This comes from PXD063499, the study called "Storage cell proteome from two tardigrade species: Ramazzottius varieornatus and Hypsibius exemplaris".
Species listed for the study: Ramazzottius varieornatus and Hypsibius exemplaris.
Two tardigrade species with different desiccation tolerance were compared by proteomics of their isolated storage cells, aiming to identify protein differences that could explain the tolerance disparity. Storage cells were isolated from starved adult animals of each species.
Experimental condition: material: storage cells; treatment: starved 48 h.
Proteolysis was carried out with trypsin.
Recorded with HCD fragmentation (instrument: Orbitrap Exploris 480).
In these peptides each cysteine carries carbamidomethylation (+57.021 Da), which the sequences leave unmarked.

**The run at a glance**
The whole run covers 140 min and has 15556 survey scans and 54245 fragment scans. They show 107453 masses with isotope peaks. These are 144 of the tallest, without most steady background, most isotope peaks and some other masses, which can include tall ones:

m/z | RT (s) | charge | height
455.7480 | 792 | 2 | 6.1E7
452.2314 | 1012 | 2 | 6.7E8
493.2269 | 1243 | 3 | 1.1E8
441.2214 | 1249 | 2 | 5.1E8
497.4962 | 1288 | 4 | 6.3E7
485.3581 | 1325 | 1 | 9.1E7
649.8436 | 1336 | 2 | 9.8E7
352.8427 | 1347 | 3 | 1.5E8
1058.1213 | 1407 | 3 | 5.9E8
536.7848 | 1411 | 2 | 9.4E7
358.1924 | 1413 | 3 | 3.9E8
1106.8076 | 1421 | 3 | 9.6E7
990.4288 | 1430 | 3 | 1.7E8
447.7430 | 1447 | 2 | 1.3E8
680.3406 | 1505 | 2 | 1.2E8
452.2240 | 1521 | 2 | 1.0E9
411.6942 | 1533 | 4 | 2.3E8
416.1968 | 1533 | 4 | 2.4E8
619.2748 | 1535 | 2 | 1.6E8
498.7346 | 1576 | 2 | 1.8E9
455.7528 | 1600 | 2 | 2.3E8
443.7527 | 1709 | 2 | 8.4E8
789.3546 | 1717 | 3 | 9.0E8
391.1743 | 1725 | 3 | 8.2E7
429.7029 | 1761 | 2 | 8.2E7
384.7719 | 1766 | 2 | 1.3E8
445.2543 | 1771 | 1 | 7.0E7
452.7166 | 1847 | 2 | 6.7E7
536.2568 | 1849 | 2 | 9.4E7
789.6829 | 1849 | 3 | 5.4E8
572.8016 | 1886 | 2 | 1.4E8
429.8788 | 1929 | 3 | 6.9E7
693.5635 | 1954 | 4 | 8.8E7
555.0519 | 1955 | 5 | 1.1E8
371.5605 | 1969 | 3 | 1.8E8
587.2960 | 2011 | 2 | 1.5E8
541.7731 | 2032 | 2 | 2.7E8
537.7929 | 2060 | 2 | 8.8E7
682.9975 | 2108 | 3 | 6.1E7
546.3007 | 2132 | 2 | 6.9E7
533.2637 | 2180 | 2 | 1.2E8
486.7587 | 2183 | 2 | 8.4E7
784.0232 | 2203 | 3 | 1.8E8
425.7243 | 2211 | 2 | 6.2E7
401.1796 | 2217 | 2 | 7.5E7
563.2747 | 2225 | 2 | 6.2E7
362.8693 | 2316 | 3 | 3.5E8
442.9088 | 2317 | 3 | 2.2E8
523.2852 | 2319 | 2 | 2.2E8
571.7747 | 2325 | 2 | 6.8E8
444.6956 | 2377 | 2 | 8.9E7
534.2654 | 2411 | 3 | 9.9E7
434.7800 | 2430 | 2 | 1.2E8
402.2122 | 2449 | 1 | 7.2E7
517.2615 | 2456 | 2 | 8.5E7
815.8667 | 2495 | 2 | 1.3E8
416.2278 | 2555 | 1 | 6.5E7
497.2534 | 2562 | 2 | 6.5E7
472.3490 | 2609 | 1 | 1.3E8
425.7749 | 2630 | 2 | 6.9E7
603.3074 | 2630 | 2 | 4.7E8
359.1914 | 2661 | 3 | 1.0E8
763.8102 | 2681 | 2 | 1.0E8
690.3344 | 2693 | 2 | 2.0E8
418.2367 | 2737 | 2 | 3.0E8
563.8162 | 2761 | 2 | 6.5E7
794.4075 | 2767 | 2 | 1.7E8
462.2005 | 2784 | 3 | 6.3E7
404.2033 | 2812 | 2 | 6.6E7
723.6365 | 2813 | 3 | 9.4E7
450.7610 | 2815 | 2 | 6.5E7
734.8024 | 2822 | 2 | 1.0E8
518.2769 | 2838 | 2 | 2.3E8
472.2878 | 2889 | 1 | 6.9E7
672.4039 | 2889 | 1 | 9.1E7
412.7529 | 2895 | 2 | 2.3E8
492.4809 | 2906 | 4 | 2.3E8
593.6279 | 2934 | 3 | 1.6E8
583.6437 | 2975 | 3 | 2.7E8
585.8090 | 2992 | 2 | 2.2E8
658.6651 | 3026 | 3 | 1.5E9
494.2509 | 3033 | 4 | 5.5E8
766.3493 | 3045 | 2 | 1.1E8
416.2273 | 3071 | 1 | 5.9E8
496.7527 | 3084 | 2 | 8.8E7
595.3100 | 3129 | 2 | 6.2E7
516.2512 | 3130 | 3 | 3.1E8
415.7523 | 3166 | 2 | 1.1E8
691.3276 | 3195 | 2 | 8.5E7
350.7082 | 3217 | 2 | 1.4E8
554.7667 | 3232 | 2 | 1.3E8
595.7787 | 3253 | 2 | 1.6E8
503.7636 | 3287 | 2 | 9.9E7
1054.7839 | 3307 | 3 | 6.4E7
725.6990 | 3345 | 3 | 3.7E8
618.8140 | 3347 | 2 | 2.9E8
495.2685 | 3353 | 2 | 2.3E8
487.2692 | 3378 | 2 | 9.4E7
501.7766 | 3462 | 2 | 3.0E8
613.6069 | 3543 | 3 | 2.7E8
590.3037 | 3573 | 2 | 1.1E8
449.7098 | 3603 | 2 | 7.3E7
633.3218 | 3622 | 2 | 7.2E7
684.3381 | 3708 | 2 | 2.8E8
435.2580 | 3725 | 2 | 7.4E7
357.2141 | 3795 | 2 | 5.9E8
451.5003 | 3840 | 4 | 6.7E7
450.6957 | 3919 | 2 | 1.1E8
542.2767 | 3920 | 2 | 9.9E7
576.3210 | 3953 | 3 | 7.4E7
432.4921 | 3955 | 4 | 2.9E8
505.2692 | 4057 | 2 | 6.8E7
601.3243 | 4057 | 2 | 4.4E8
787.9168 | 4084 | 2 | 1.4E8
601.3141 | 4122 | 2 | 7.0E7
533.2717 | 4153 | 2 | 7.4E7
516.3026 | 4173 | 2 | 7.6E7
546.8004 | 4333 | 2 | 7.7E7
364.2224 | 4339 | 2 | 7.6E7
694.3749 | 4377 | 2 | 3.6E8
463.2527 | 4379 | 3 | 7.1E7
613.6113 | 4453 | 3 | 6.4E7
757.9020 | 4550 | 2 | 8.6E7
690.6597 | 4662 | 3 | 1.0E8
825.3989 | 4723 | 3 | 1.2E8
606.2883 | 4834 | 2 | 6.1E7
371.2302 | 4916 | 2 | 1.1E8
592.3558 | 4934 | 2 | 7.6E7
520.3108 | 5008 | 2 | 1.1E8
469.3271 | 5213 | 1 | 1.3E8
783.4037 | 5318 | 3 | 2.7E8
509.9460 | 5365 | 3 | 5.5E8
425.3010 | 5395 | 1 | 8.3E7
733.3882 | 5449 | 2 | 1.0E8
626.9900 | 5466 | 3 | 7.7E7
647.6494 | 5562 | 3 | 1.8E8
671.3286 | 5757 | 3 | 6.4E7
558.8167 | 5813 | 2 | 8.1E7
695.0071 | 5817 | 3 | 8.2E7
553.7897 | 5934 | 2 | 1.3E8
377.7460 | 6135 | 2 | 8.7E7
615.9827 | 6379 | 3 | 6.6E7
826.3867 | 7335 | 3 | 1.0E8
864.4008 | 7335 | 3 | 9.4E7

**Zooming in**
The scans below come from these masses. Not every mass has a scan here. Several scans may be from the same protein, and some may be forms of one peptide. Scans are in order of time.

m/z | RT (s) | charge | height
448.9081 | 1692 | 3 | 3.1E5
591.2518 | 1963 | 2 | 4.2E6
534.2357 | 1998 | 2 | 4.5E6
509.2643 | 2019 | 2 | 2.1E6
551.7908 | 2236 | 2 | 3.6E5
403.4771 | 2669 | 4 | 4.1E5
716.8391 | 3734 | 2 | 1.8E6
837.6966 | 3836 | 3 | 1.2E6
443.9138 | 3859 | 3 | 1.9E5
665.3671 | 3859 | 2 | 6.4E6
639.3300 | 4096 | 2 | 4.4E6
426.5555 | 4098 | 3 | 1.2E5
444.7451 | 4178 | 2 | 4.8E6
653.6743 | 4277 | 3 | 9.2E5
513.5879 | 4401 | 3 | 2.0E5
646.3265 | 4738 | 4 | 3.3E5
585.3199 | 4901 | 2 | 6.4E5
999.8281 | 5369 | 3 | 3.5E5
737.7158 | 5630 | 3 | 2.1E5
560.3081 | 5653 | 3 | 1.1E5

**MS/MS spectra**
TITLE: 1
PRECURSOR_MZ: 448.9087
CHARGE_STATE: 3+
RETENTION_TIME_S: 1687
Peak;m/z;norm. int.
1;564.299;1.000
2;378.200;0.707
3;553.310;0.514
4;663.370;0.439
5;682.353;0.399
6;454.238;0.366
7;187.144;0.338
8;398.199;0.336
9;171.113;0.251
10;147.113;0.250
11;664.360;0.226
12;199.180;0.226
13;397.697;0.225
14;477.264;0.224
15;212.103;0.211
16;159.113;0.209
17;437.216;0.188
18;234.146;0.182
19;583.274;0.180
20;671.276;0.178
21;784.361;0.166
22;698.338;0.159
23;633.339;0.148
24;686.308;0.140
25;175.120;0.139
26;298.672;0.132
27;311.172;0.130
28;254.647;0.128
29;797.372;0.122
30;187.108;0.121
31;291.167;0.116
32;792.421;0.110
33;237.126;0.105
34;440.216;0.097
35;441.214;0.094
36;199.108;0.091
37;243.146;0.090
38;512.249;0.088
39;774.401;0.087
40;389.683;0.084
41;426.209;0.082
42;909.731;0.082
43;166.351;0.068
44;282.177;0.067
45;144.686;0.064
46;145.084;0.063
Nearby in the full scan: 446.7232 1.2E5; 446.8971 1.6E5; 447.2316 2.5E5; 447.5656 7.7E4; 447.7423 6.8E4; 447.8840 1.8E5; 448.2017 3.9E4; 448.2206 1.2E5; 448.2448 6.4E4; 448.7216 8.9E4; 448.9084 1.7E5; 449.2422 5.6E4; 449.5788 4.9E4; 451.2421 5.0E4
Plausible peptides:
- GGKPNVEVSVSGSK, probability 99%
Protein: Endoplasmic reticulum chaperone BIP (RvY_10061-1, A0A1D1VBI0)
Peak identities:
147.113: y1
159.113: VS-CO internal
187.108: VS internal
212.103: PN internal
234.146: y2
243.146: b3
291.167: y3
311.172: PNV internal
378.200: y4
437.216: b5-NH3
440.216: PNVE internal
454.238: b5
477.264: y5
553.310: b6
564.299: y6
663.370: y7
682.353: b7
774.401: y8-H2O

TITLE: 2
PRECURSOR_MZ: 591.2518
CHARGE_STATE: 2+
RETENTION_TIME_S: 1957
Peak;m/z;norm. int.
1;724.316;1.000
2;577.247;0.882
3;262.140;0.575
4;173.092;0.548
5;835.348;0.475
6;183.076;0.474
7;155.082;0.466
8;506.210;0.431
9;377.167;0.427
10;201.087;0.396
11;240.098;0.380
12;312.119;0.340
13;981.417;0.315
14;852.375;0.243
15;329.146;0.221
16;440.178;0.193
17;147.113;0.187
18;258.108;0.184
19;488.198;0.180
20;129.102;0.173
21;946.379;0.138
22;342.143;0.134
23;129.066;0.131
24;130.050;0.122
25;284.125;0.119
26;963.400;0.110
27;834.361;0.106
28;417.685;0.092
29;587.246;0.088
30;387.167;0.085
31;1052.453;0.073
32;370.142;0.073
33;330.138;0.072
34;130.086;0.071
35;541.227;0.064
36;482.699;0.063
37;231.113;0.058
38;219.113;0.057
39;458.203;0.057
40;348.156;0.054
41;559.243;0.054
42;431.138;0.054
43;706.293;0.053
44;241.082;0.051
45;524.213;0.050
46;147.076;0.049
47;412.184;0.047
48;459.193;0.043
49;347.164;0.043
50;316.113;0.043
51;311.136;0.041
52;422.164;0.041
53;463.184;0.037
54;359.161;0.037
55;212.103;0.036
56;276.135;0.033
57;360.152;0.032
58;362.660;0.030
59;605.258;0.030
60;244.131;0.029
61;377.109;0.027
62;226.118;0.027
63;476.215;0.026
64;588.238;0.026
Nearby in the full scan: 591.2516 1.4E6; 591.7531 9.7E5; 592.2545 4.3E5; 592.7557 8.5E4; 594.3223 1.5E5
Plausible peptides:
- EAEQFAEDDK, probability 99%
Protein: Endoplasmic reticulum chaperone BIP (RvY_10061-1, A0A1D1VBI0)
Peak identities:
129.102: y1-H2O
130.086: y1-NH3
147.113: y1
173.092: a2
183.076: b2-H2O
201.087: b2
219.113: FA internal
240.098: EQ-H2O internal
244.131: y2-H2O
258.108: EQ internal
262.140: y2
276.135: QF internal
311.136: AEQ-H2O internal
312.119: b3-H2O
316.113: AED internal
329.146: AEQ internal
348.156: FAE internal
362.660: y6++
377.167: y3
417.685: y7-H2O++
431.138: AEDD internal
440.178: b4-H2O
463.184: FAED internal
476.215: AEQF internal
482.699: y8-NH3++
488.198: y4-H2O
506.210: y4
577.247: y5
587.246: b5-H2O
605.258: b5
724.316: y6
834.361: y7-H2O
835.348: y7-NH3
852.375: y7
963.400: y8-H2O
981.417: y8
1052.453: y9

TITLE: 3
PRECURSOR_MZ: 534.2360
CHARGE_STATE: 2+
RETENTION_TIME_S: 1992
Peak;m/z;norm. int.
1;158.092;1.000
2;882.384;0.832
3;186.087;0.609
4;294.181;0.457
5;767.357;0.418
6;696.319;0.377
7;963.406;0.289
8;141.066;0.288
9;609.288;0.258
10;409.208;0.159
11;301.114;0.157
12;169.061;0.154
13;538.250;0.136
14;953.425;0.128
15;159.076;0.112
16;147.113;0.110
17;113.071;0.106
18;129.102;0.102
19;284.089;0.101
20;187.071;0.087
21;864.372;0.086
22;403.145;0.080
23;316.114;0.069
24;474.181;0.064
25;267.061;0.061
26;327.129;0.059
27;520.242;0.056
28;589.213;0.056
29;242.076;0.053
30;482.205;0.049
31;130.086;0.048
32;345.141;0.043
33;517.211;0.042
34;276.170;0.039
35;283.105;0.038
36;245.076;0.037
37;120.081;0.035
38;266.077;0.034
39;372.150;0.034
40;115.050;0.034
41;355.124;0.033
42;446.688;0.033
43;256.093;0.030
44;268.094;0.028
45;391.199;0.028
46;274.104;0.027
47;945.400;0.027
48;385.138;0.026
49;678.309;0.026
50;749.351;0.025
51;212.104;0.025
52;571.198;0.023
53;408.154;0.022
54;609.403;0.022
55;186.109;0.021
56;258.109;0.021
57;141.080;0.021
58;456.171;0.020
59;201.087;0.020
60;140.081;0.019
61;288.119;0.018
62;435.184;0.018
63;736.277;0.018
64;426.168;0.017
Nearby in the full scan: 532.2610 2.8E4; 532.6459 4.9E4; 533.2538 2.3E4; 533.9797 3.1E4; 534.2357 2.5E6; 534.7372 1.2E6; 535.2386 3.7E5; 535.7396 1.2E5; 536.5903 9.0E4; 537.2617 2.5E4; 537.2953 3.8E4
Plausible peptides:
- NADASAEDFK, probability 99%
Protein: Endoplasmic reticulum chaperone BIP (RvY_10061-1, A0A1D1VBI0)
Peak identities:
120.081: imm. F
129.102: y1-H2O
130.086: y1-NH3
141.066: AS-H2O internal
147.113: y1
158.092: a2
159.076: AS internal
169.061: b2-NH3
186.087: b2
187.071: AD internal
201.087: AE internal
245.076: ED internal
256.093: DAS-H2O internal
258.109: ADA internal
274.104: DAS internal
276.170: y2-H2O
283.105: b3-H2O
284.089: b3-NH3
288.119: SAE internal
294.181: y2
301.114: b3
316.114: AED internal
345.141: ADAS internal
355.124: b4-NH3
372.150: b4
391.199: y3-H2O
403.145: SAED internal
409.208: y3
520.242: y4-H2O
538.250: y4
609.288: y5
678.309: y6-H2O
696.319: y6
749.351: y7-H2O
767.357: y7
864.372: y8-H2O
882.384: y8
953.425: y9

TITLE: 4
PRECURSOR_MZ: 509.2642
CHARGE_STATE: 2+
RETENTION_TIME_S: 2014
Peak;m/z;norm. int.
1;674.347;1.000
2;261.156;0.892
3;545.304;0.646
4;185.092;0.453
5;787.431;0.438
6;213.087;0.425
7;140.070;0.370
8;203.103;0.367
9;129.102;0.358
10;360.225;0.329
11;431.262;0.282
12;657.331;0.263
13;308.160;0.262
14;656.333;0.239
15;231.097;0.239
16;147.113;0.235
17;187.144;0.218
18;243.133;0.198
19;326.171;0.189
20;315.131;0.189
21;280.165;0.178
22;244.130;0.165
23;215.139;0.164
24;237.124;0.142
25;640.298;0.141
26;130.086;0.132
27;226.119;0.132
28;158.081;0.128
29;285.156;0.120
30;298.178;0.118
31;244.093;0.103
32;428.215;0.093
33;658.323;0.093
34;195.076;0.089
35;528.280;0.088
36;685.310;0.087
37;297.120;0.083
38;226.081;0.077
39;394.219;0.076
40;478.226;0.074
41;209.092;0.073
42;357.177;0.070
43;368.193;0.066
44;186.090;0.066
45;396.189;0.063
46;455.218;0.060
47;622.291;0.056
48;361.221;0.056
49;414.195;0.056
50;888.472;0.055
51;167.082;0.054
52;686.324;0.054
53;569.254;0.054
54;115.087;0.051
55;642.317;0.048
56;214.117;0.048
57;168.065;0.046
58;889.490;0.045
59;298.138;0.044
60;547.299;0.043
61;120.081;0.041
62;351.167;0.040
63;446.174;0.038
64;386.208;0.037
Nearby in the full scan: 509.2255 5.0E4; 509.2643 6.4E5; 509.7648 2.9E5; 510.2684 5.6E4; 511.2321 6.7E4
Plausible peptides:
- ETIENAVNK, probability 99%
Protein: Endoplasmic reticulum chaperone BIP (RvY_10061-1, A0A1D1VBI0)
Peak identities:
129.102: y1-H2O
130.086: y1-NH3
147.113: y1
187.144: TI-CO internal
203.103: a2
213.087: b2-H2O
214.117: VN internal
215.139: TI internal
226.081: EN-H2O internal
231.097: b2
243.133: IE internal
244.093: EN internal
244.130: y2-NH3
261.156: y2
285.156: NAV internal
297.120: ENA-H2O internal
315.131: ENA internal
326.171: b3-H2O
357.177: IEN internal
360.225: y3
394.219: y7++
414.195: ENAV internal
428.215: IENA internal
431.262: y4
455.218: b4-H2O
528.280: y5-NH3
545.304: y5
569.254: b5-H2O
640.298: b6-H2O
656.333: y6-H2O
674.347: y6
787.431: y7
888.472: y8

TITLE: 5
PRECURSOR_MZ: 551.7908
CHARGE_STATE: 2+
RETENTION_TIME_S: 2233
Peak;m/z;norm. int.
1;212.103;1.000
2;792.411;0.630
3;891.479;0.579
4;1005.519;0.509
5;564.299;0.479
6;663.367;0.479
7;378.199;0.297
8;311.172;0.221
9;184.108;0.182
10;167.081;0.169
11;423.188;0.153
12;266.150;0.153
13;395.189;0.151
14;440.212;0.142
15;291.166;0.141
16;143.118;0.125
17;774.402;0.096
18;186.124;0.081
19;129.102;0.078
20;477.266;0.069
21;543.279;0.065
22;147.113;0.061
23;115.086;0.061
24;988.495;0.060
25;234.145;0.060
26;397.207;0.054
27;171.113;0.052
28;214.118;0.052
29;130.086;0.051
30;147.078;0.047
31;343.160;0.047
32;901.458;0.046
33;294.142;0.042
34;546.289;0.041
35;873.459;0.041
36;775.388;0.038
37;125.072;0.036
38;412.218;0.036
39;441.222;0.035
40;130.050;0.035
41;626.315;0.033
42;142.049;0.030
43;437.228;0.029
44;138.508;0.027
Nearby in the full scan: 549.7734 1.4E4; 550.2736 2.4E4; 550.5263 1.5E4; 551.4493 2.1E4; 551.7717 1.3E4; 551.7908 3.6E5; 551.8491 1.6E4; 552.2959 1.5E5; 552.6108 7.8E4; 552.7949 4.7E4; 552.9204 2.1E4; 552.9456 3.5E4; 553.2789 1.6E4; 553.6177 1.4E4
Relative to scan 1, this peptide measures about 242.14 Da lighter. Shared peaks include that scan's y1, y2, y3, y4, y5, y6 and y7. Shifted by that mass: scan 1's b5 to 212.103 (b2 here), b6 to 311.172 (b3 here), b7 to 440.212 (b4 here).
Plausible peptides:
- PNVEVSVSGSK, probability 99%
Protein: Endoplasmic reticulum chaperone BIP (RvY_10061-1, A0A1D1VBI0)
Peak identities:
129.102: y1-H2O
130.086: y1-NH3
147.113: y1
184.108: a2
186.124: NV-CO internal
212.103: b2
214.118: NV internal
234.145: y2
291.166: y3
294.142: b3-NH3
311.172: b3
343.160: NVE internal
378.199: y4
412.218: a4
423.188: b4-NH3
440.212: b4
477.266: y5
543.279: precursor-NH3++
546.289: y6-H2O
564.299: y6
626.315: b6
663.367: y7
774.402: y8-H2O
775.388: y8-NH3
792.411: y8
891.479: y9
988.495: y10-NH3
1005.519: y10

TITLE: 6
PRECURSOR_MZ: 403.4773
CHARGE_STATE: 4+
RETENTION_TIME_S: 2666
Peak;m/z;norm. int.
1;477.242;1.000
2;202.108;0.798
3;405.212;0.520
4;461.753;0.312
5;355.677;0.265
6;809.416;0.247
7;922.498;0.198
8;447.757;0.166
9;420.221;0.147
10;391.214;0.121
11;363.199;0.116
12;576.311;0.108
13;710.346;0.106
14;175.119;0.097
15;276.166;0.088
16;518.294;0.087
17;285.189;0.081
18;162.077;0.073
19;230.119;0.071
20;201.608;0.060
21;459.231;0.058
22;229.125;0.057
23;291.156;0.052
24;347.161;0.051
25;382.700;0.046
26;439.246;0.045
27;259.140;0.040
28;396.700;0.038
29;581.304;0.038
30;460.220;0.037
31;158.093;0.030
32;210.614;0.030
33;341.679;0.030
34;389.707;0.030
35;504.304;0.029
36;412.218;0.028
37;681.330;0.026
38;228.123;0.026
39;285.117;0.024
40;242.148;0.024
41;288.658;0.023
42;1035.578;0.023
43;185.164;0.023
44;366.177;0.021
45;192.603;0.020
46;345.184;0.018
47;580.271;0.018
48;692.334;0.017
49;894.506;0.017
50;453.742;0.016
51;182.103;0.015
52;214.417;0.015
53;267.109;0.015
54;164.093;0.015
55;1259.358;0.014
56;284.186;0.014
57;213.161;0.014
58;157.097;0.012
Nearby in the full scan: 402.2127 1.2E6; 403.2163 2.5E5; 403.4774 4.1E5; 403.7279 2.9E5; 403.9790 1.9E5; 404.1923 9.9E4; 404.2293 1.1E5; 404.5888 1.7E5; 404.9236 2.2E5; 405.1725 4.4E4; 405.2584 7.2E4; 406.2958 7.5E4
Plausible peptides:
- KTDVHEVILVGGSTR, probability 99%
Protein: Endoplasmic reticulum chaperone BIP (RvY_10061-1, A0A1D1VBI0)
Peak identities:
157.097: VG internal
158.093: y1-NH3
175.119: y1
182.103: y3++
185.164: VI-CO internal
201.608: y4-H2O++
210.614: y4++
213.161: VI internal
230.119: y5-H2O++
259.140: y2-NH3
267.109: HE internal
276.166: y2
288.658: y6++
291.156: b5++
345.184: y3-H2O
347.161: b6-NH3++
355.677: b6++
363.199: y3
366.177: VHE internal
396.700: b7-NH3++
405.212: b7++
420.221: y4
459.231: y5-H2O
460.220: y5-NH3
461.753: b8++
477.242: y5
518.294: b9++
576.311: y6
581.304: b5
692.334: b6-H2O
710.346: b6
809.416: b7
894.506: a8
922.498: b8
1035.578: b9

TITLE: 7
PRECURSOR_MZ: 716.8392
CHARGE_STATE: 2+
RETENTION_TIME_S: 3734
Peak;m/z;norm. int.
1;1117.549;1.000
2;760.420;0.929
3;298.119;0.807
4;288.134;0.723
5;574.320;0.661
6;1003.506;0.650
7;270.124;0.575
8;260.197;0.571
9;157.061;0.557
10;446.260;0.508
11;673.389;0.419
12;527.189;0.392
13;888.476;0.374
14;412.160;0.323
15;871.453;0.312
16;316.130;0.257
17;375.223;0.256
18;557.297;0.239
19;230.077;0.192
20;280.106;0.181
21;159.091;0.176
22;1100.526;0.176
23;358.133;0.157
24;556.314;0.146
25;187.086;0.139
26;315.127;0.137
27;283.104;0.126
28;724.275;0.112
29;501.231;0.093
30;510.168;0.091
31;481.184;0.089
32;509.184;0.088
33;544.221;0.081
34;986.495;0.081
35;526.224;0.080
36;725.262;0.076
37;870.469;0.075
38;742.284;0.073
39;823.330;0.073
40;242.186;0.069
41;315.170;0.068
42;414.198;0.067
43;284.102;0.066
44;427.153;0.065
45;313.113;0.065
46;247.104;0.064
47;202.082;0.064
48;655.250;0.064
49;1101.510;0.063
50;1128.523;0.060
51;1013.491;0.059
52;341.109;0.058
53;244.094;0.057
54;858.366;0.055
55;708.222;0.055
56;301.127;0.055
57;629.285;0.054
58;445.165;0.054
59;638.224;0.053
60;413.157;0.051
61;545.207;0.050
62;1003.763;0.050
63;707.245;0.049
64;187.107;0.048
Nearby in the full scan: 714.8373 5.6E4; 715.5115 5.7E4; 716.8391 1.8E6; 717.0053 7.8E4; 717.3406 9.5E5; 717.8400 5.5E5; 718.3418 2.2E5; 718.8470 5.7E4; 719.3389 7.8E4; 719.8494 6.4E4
Plausible peptides:
- EWNDQSVQADIK, probability 99%
Protein: Endoplasmic reticulum chaperone BIP (RvY_10061-1, A0A1D1VBI0)
Peak identities:
159.091: imm. W
187.107: SV internal
202.082: ND-CO internal
230.077: ND internal
242.186: y2-H2O
244.094: DQ internal
260.197: y2
288.134: a2
298.119: b2-H2O
301.127: WN internal
316.130: b2
358.133: NDQ internal
375.223: y3
412.160: b3-H2O
414.198: VQAD internal
445.165: NDQS internal
446.260: y4
527.189: b4-H2O
556.314: y5-H2O
557.297: y5-NH3
574.320: y5
655.250: b5-H2O
673.389: y6
742.284: b6-H2O
760.420: y7
870.469: y8-H2O
871.453: y8-NH3
888.476: y8
1003.506: y9
1100.526: y10-NH3
1117.549: y10

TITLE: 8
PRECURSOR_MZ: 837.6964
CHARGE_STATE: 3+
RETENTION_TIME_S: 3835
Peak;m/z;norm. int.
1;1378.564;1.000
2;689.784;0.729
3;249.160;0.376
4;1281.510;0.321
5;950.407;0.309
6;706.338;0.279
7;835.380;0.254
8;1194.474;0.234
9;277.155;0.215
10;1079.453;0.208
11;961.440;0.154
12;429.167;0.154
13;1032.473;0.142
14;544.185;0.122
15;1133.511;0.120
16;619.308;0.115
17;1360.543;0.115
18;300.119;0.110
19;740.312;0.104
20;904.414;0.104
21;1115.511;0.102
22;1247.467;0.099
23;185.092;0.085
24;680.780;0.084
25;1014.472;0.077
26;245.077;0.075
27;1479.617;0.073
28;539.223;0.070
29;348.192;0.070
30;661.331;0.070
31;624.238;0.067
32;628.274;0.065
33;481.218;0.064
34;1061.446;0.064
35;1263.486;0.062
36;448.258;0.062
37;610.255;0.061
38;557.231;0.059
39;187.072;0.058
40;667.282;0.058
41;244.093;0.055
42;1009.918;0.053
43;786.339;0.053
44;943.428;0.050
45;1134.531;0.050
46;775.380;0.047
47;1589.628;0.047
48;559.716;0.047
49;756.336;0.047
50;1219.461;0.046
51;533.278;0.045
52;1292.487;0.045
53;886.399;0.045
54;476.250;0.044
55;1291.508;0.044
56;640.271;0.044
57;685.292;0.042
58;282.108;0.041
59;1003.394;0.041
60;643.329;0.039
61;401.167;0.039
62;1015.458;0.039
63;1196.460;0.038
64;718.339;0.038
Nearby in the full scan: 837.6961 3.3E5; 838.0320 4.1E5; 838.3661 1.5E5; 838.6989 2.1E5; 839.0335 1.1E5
Plausible peptides:
- LYAGAGGAGGEGATPSDEDESSRDEL, probability 99%
Protein: Endoplasmic reticulum chaperone BIP (RvY_10061-1, A0A1D1VBI0)
Peak identities:
185.092: PS internal
187.072: GE internal
244.093: GGE internal
245.077: DE internal
249.160: a2
277.155: b2
282.108: PSD-H2O internal
300.119: PSD internal
348.192: b3
401.167: TPSD internal
448.258: a5
476.250: b5
533.278: b6
619.308: y5
643.329: b8-H2O
661.331: b8
680.780: y12-H2O++
689.784: y12++
706.338: y6
740.312: y13++
775.380: b10
835.380: y7
886.399: b11-H2O
904.414: b11
943.428: b12-H2O
950.407: y8
961.440: b12
1009.918: y21-NH3++
1014.472: b13-H2O
1032.473: b13
1061.446: y9-H2O
1079.453: y9
1115.511: b14-H2O
1133.511: b14
1194.474: y10
1263.486: y11-H2O
1281.510: y11
1360.543: y12-H2O
1378.564: y12
1479.617: y13

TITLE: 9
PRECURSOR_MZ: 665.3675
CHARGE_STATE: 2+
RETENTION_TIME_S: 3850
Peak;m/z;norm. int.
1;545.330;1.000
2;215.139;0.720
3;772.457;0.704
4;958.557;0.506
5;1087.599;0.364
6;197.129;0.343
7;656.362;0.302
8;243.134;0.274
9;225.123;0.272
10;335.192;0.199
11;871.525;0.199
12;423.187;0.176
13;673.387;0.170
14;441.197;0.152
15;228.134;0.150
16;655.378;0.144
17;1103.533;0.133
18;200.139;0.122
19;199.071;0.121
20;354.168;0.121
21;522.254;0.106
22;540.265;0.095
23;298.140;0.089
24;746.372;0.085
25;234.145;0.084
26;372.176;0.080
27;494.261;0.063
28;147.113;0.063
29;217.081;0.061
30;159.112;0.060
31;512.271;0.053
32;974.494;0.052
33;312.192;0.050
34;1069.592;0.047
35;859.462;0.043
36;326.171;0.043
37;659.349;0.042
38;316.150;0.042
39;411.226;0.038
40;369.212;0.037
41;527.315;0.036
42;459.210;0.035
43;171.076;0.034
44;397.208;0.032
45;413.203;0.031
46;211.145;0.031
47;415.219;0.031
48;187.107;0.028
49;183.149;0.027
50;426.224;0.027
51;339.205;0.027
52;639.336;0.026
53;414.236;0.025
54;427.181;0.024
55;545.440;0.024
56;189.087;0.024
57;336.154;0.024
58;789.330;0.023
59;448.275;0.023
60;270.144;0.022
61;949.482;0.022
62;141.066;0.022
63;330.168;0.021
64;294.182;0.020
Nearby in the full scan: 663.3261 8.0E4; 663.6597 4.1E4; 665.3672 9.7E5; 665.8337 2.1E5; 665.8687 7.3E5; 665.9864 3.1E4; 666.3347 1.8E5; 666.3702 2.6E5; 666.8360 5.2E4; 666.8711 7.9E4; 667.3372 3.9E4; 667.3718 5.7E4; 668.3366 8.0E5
Plausible peptides:
- ELESVVQPITSK, probability 99%
Protein: Endoplasmic reticulum chaperone BIP (RvY_10061-1, A0A1D1VBI0)
Peak identities:
147.113: y1
159.112: SV-CO internal
171.076: TS-H2O internal
183.149: PI-CO internal
187.107: SV internal
189.087: TS internal
199.071: ES-H2O internal
200.139: VQ-CO internal
211.145: PI internal
215.139: a2
217.081: ES internal
225.123: b2-H2O
228.134: VQ internal
234.145: y2
243.134: b2
294.182: PIT-H2O internal
298.140: ESV-H2O internal
312.192: PIT internal
316.150: ESV internal
330.168: LES internal
335.192: y3
339.205: QPI internal
354.168: b3-H2O
372.176: b3
414.236: SVVQ internal
415.219: ESVV internal
441.197: b4-H2O
448.275: y4
459.210: b4
527.315: y5-H2O
540.265: b5-H2O
545.330: y5
639.336: b6-H2O
655.378: y6-H2O
656.362: precursor-H2O++
673.387: y6
772.457: y7
871.525: y8
958.557: y9
1069.592: y10-H2O
1087.599: y10

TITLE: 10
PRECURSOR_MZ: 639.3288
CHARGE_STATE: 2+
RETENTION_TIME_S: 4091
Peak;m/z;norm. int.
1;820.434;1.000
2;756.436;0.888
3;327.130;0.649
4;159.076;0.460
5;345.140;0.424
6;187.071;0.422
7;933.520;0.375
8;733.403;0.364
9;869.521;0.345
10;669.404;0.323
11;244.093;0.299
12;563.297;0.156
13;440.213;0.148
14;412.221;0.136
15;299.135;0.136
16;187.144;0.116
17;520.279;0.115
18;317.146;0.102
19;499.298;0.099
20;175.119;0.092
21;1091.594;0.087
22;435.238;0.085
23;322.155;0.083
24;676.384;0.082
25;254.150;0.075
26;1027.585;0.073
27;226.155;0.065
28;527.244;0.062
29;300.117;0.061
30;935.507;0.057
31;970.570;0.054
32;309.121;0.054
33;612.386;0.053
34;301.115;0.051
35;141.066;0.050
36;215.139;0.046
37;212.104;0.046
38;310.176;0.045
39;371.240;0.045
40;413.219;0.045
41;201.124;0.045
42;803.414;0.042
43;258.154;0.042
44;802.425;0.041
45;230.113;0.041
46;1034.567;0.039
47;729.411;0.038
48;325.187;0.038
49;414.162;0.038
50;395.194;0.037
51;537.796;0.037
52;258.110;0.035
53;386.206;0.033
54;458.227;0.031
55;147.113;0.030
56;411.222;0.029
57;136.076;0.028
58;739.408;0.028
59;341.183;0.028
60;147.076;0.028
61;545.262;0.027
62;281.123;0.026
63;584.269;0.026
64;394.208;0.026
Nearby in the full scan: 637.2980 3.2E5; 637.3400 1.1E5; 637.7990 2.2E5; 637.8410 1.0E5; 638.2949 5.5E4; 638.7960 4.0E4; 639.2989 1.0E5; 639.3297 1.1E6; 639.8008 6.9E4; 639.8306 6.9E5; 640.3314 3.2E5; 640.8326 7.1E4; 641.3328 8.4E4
Plausible peptides:
- DAGTISGLQIM[Oxidation]R, probability 99%
Protein: Endoplasmic reticulum chaperone BIP (RvY_10061-1, A0A1D1VBI0)
Peak identities:
159.076: a2
175.119: y1
187.071: b2
187.144: TI-CO internal
201.124: IS internal
212.104: AGT-H2O internal
215.139: TI internal
230.113: AGT internal
244.093: b3
258.154: y2-CH4SO
317.146: a4
322.155: y2
327.130: b4-H2O
345.140: b4
371.240: y3-CH4SO
386.206: SGLQ internal
435.238: y3
440.213: b5-H2O
458.227: b5
499.298: y4-CH4SO
527.244: b6-H2O
545.262: b6
563.297: y4
584.269: b7-H2O
612.386: y5-CH4SO
669.404: y6-CH4SO
676.384: y5
733.403: y6
756.436: y7-CH4SO
802.425: y7-H2O
803.414: y7-NH3
820.434: y7
869.521: y8-CH4SO
933.520: y8
970.570: y9-CH4SO
1027.585: y10-CH4SO
1034.567: y9
1091.594: y10

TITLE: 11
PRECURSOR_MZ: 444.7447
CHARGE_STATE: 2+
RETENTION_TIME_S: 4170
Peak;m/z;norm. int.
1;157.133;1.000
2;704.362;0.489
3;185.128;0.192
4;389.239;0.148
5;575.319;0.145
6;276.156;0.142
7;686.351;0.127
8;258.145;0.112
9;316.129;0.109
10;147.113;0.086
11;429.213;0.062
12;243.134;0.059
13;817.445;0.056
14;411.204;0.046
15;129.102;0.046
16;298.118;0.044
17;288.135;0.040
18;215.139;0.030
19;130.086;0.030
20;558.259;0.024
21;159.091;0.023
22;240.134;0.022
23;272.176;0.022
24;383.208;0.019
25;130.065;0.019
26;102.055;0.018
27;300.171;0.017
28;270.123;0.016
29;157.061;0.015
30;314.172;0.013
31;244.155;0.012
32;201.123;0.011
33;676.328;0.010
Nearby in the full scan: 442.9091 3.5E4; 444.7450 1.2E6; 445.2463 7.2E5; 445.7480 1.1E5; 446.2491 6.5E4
Plausible peptides:
- AIEWLEK, probability 99%
Protein: Endoplasmic reticulum chaperone BIP (RvY_10061-1, A0A1D1VBI0)
Peak identities:
102.055: imm. E
129.102: y1-H2O
130.086: y1-NH3
147.113: y1
157.133: a2
159.091: imm. W
185.128: b2
215.139: IE-CO internal
243.134: IE internal
258.145: y2-H2O
272.176: WL-CO internal
276.156: y2
288.135: EW-CO internal
298.118: EW-H2O internal
300.171: WL internal
314.172: b3
316.129: EW internal
389.239: y3
411.204: IEW-H2O internal
429.213: IEW internal
558.259: EWLE internal
575.319: y4
686.351: y5-H2O
704.362: y5
817.445: y6

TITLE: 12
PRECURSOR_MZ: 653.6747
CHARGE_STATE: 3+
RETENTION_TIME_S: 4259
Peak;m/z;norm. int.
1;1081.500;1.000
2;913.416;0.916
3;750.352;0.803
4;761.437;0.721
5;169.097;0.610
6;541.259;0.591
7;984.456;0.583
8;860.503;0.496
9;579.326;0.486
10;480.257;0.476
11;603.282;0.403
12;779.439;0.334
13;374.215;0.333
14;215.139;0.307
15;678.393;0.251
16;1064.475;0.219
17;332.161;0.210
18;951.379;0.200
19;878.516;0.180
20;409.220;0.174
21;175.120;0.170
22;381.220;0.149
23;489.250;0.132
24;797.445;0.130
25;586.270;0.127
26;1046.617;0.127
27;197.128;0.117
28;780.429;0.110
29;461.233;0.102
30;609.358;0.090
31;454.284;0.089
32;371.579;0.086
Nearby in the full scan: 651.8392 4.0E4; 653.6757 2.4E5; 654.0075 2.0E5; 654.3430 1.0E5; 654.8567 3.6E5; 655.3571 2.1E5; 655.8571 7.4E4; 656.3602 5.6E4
Plausible peptides:
- AVTHAVVTVPAYFNDAQR, probability 99%
Protein: Endoplasmic reticulum chaperone BIP (RvY_10061-1, A0A1D1VBI0)
Peak identities:
169.097: PA internal
175.120: y1
197.128: VP internal
332.161: PAY internal
374.215: y3
381.220: b8-H2O++
409.220: b4
480.257: b5
489.250: y4
541.259: y9++
579.326: b6
603.282: y5
678.393: b7
750.352: y6
761.437: b8-H2O
779.439: b8
860.503: b9-H2O
878.516: b9
913.416: y7
984.456: y8
1046.617: b11
1064.475: y9-NH3
1081.500: y9

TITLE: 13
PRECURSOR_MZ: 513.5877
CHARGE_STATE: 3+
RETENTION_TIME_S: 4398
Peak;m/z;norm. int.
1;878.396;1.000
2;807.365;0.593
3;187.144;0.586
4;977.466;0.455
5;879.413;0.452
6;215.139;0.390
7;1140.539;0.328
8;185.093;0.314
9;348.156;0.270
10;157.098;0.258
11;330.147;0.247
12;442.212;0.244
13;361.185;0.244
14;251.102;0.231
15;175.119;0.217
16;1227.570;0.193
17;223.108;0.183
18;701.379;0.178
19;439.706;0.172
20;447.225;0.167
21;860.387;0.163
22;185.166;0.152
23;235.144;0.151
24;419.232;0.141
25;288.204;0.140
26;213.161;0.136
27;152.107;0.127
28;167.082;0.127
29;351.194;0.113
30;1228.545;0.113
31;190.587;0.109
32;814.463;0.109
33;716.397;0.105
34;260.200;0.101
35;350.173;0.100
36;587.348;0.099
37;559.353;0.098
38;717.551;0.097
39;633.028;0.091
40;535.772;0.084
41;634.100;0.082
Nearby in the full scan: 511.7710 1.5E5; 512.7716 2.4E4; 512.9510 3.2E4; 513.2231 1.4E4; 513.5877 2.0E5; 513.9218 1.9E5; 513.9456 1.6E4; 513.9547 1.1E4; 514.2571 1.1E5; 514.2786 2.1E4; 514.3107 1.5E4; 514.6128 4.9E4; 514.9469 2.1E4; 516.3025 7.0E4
Plausible peptides:
- ITPSYVAFT[Dehydrated]SEGER, probability 45%
- ITPSYVAFTSE[Dehydrated]GER, probability 20%
- ITPSYVAFTS[Dehydrated]EGER, probability 20%
Positional isomers that this scan does not fully resolve.
Protein: Endoplasmic reticulum chaperone BIP (RvY_10061-1, A0A1D1VBI0)
Peak identities for the leading candidate:
157.098: PS-CO internal
167.082: PS-H2O internal
175.119: y1
185.093: PS internal
187.144: a2
215.139: b2
223.108: SY-CO internal
251.102: SY internal
330.147: PSY-H2O internal
348.156: PSY internal
350.173: SYV internal
361.185: y3
439.706: y8++
442.212: y12+++
447.225: PSYV internal
807.365: y7
860.387: y8-H2O
878.396: y8
977.466: y9
1140.539: y10
1227.570: y11

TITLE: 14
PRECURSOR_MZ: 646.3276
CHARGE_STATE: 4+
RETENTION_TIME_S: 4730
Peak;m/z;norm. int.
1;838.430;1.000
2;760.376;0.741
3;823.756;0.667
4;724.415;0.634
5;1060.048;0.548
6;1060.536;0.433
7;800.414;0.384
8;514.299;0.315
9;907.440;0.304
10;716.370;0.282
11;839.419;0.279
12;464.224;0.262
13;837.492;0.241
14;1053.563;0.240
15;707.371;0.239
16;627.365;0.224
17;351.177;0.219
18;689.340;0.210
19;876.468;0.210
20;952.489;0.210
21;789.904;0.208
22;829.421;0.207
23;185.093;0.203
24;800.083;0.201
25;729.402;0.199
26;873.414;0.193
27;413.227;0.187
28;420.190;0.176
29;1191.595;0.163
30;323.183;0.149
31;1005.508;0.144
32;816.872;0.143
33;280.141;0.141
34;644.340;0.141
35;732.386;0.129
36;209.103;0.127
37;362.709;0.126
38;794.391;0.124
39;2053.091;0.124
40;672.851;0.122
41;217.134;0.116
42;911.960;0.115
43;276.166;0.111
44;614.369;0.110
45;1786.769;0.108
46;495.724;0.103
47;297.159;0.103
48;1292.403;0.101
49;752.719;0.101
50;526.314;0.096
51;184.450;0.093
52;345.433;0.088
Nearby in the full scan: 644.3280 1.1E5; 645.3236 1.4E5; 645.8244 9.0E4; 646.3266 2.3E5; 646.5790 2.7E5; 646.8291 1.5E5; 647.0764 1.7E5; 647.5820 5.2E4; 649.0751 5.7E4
Plausible peptides:
- [Acetyl]-AAAAHPQAFPFSGPHTDIPTLHTR, probability 99%
Protein: Uncharacterized protein (RvY_14231, A0A1D1VSA7)
Peak identities:
185.093: b2
209.103: AH internal
276.166: y2
280.141: AAH internal
351.177: AAAH internal
362.709: y6++
413.227: y3
464.224: b5
526.314: y4
627.365: y5
644.340: y11++
672.851: y12++
689.340: b7
707.371: y6-NH3
716.370: y13++
724.415: y6
752.719: y20+++
760.376: b8
789.904: y14++
800.083: y22+++
800.414: y22+++ 13C
823.756: y23+++
829.421: y15-H2O++
837.492: y7
838.430: y15++
873.414: b17++
907.440: b9
911.960: y16++
1053.563: y9
1060.048: y19++

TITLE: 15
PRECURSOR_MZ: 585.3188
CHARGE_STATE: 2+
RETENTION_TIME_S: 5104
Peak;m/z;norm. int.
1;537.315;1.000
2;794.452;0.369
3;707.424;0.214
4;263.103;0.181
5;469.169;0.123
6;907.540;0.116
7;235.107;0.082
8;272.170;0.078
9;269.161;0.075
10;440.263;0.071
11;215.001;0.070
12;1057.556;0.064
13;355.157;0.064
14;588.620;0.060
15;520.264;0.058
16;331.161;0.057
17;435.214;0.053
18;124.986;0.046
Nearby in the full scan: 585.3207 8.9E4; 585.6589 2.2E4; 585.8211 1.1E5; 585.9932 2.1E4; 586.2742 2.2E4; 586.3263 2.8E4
Plausible peptides:
- FDLSGIPPAPR, probability 99%
Protein: Endoplasmic reticulum chaperone BIP (RvY_10061-1, A0A1D1VBI0)
Peak identities:
235.107: a2
263.103: b2
269.161: y5++
272.170: y2
440.263: y4
537.315: y5
707.424: y7
794.452: y8
907.540: y9

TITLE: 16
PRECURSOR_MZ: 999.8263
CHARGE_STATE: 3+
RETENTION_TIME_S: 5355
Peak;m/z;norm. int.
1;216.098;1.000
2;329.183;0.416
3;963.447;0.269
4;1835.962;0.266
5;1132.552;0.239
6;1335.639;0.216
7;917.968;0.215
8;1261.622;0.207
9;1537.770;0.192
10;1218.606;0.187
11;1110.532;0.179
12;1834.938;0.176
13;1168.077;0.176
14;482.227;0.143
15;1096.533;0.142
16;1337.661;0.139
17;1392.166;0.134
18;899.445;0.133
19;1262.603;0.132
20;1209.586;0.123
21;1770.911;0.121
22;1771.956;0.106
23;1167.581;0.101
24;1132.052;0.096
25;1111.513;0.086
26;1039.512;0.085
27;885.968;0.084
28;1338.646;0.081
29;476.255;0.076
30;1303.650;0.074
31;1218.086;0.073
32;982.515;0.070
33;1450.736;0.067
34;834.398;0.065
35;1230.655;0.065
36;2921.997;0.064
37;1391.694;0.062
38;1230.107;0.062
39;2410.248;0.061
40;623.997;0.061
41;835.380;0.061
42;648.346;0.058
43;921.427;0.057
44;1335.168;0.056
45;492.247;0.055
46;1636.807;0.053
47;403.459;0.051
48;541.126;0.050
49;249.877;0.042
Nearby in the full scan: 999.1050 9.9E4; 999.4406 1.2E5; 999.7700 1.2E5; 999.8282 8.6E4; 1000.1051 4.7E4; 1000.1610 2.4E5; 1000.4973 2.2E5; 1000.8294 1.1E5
Plausible peptides:
- SQIFSTAADNQPTVSIQVFEGERPM[Oxidation]TK, probability 99%
Protein: Endoplasmic reticulum chaperone BIP (RvY_10061-1, A0A1D1VBI0)
Peak identities:
216.098: b2
329.183: b3
476.255: b4
482.227: y8++
492.247: y4
648.346: y5
834.398: y7
885.968: y16-CH4SO++
917.968: y16++
921.427: b9
963.447: y8
1096.533: y19++
1110.532: y9
1132.052: y20++
1132.552: y20++ 13C
1167.581: y21++
1168.077: y21++ 13C
1209.586: y10
1218.086: y22++
1261.622: y23++
1335.168: y24++
1337.661: y11
1391.694: y25++
1450.736: y12
1537.770: y13
1636.807: y14
1834.938: y16

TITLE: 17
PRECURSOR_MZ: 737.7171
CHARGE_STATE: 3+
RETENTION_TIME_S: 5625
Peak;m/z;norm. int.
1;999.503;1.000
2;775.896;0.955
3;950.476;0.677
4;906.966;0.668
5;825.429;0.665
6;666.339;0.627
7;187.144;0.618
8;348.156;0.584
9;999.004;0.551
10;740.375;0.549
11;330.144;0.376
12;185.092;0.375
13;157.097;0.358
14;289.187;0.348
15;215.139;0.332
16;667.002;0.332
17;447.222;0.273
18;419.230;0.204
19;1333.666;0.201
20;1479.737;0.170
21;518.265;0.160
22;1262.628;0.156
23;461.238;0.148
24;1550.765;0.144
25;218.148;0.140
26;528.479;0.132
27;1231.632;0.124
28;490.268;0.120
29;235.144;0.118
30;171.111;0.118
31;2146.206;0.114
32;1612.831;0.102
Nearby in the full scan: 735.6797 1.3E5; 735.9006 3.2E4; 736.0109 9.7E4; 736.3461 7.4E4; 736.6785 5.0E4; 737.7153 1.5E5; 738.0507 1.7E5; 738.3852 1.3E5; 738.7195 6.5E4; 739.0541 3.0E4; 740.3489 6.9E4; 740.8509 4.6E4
Plausible peptides:
- ITPSYVAFTSEGERLVGDAAK, probability 99%
Protein: Endoplasmic reticulum chaperone BIP (RvY_10061-1, A0A1D1VBI0)
Peak identities:
157.097: VG internal
171.111: VA internal
185.092: PS internal
187.144: a2
215.139: b2
218.148: y2
289.187: y3
330.144: PSY-H2O internal
348.156: PSY internal
419.230: VAFT internal
447.222: PSYV internal
461.238: y5
518.265: PSYVA internal
666.339: y19+++
740.375: y14++
775.896: y15++
825.429: y16++
906.966: y17++
950.476: y18++
999.004: y19++
999.503: y19++ 13C
1231.632: y12
1479.737: y14
1550.765: y15

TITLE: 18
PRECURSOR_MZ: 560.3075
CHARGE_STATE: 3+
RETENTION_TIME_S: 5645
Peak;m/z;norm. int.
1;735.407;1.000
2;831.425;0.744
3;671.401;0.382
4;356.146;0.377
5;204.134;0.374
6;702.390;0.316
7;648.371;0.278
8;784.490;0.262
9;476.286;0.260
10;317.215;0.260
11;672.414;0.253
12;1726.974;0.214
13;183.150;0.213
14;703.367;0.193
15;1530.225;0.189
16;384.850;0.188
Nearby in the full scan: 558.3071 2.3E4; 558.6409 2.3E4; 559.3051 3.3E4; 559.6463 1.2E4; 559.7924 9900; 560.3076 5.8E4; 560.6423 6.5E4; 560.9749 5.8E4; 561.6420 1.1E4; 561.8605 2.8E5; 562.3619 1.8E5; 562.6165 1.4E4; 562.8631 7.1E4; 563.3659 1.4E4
Plausible peptides:
- KVFTPEEISAM[Oxidation]ILGK, probability 99%
Protein: Endoplasmic reticulum chaperone BIP (RvY_10061-1, A0A1D1VBI0)
Peak identities:
204.134: y2
317.215: y3
356.146: PEE internal
476.286: b4
648.371: y6
735.407: y7
784.490: y8-CH4SO
831.425: b7

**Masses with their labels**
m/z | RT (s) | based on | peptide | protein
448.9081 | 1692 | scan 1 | GGKPNVEVSVSGSK | Endoplasmic reticulum chaperone BIP (A0A1D1VBI0)
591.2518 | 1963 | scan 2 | EAEQFAEDDK | Endoplasmic reticulum chaperone BIP (A0A1D1VBI0)
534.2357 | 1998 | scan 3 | NADASAEDFK | Endoplasmic reticulum chaperone BIP (A0A1D1VBI0)
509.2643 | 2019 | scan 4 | ETIENAVNK | Endoplasmic reticulum chaperone BIP (A0A1D1VBI0)
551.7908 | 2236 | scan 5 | PNVEVSVSGSK | Endoplasmic reticulum chaperone BIP (A0A1D1VBI0)
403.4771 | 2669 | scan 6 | KTDVHEVILVGGSTR | Endoplasmic reticulum chaperone BIP (A0A1D1VBI0)
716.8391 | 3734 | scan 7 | EWNDQSVQADIK | Endoplasmic reticulum chaperone BIP (A0A1D1VBI0)
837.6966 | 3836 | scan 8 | LYAGAGGAGGEGATPSDEDESSRDEL | Endoplasmic reticulum chaperone BIP (A0A1D1VBI0)
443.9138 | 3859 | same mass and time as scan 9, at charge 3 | ELESVVQPITSK | Endoplasmic reticulum chaperone BIP (A0A1D1VBI0)
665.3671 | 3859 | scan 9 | ELESVVQPITSK | Endoplasmic reticulum chaperone BIP (A0A1D1VBI0)
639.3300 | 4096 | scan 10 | DAGTISGLQIM[Oxidation]R | Endoplasmic reticulum chaperone BIP (A0A1D1VBI0)
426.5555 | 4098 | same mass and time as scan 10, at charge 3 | DAGTISGLQIM[Oxidation]R | Endoplasmic reticulum chaperone BIP (A0A1D1VBI0)
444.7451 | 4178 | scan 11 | AIEWLEK | Endoplasmic reticulum chaperone BIP (A0A1D1VBI0)
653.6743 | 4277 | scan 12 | AVTHAVVTVPAYFNDAQR | Endoplasmic reticulum chaperone BIP (A0A1D1VBI0)
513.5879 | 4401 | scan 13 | ITPSYVAFT[Dehydrated]SEGER (site uncertain) | Endoplasmic reticulum chaperone BIP (A0A1D1VBI0)
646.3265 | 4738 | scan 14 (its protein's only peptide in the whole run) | [Acetyl]-AAAAHPQAFPFSGPHTDIPTLHTR | Uncharacterized protein (A0A1D1VSA7) (rests on one peptide)
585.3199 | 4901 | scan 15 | FDLSGIPPAPR | Endoplasmic reticulum chaperone BIP (A0A1D1VBI0)
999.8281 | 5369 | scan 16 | SQIFSTAADNQPTVSIQVFEGERPM[Oxidation]TK | Endoplasmic reticulum chaperone BIP (A0A1D1VBI0)
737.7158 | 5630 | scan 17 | ITPSYVAFTSEGERLVGDAAK | Endoplasmic reticulum chaperone BIP (A0A1D1VBI0)
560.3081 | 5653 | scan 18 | KVFTPEEISAM[Oxidation]ILGK | Endoplasmic reticulum chaperone BIP (A0A1D1VBI0)

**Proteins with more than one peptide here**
- Scans 1, 2, 3, 4, 5, 6, 7, 8, 9, 10, 11, 12, 13, 15, 16, 17 and 18: 17 peptides of Endoplasmic reticulum chaperone BIP (RvY_10061-1, A0A1D1VBI0). These scans cover residues 67-87, 108-119, 129-157, 169-186, 191-202, 357-371, 452-478, 486-496, 548-557, 596-621 and 626-663 of its 663 residues.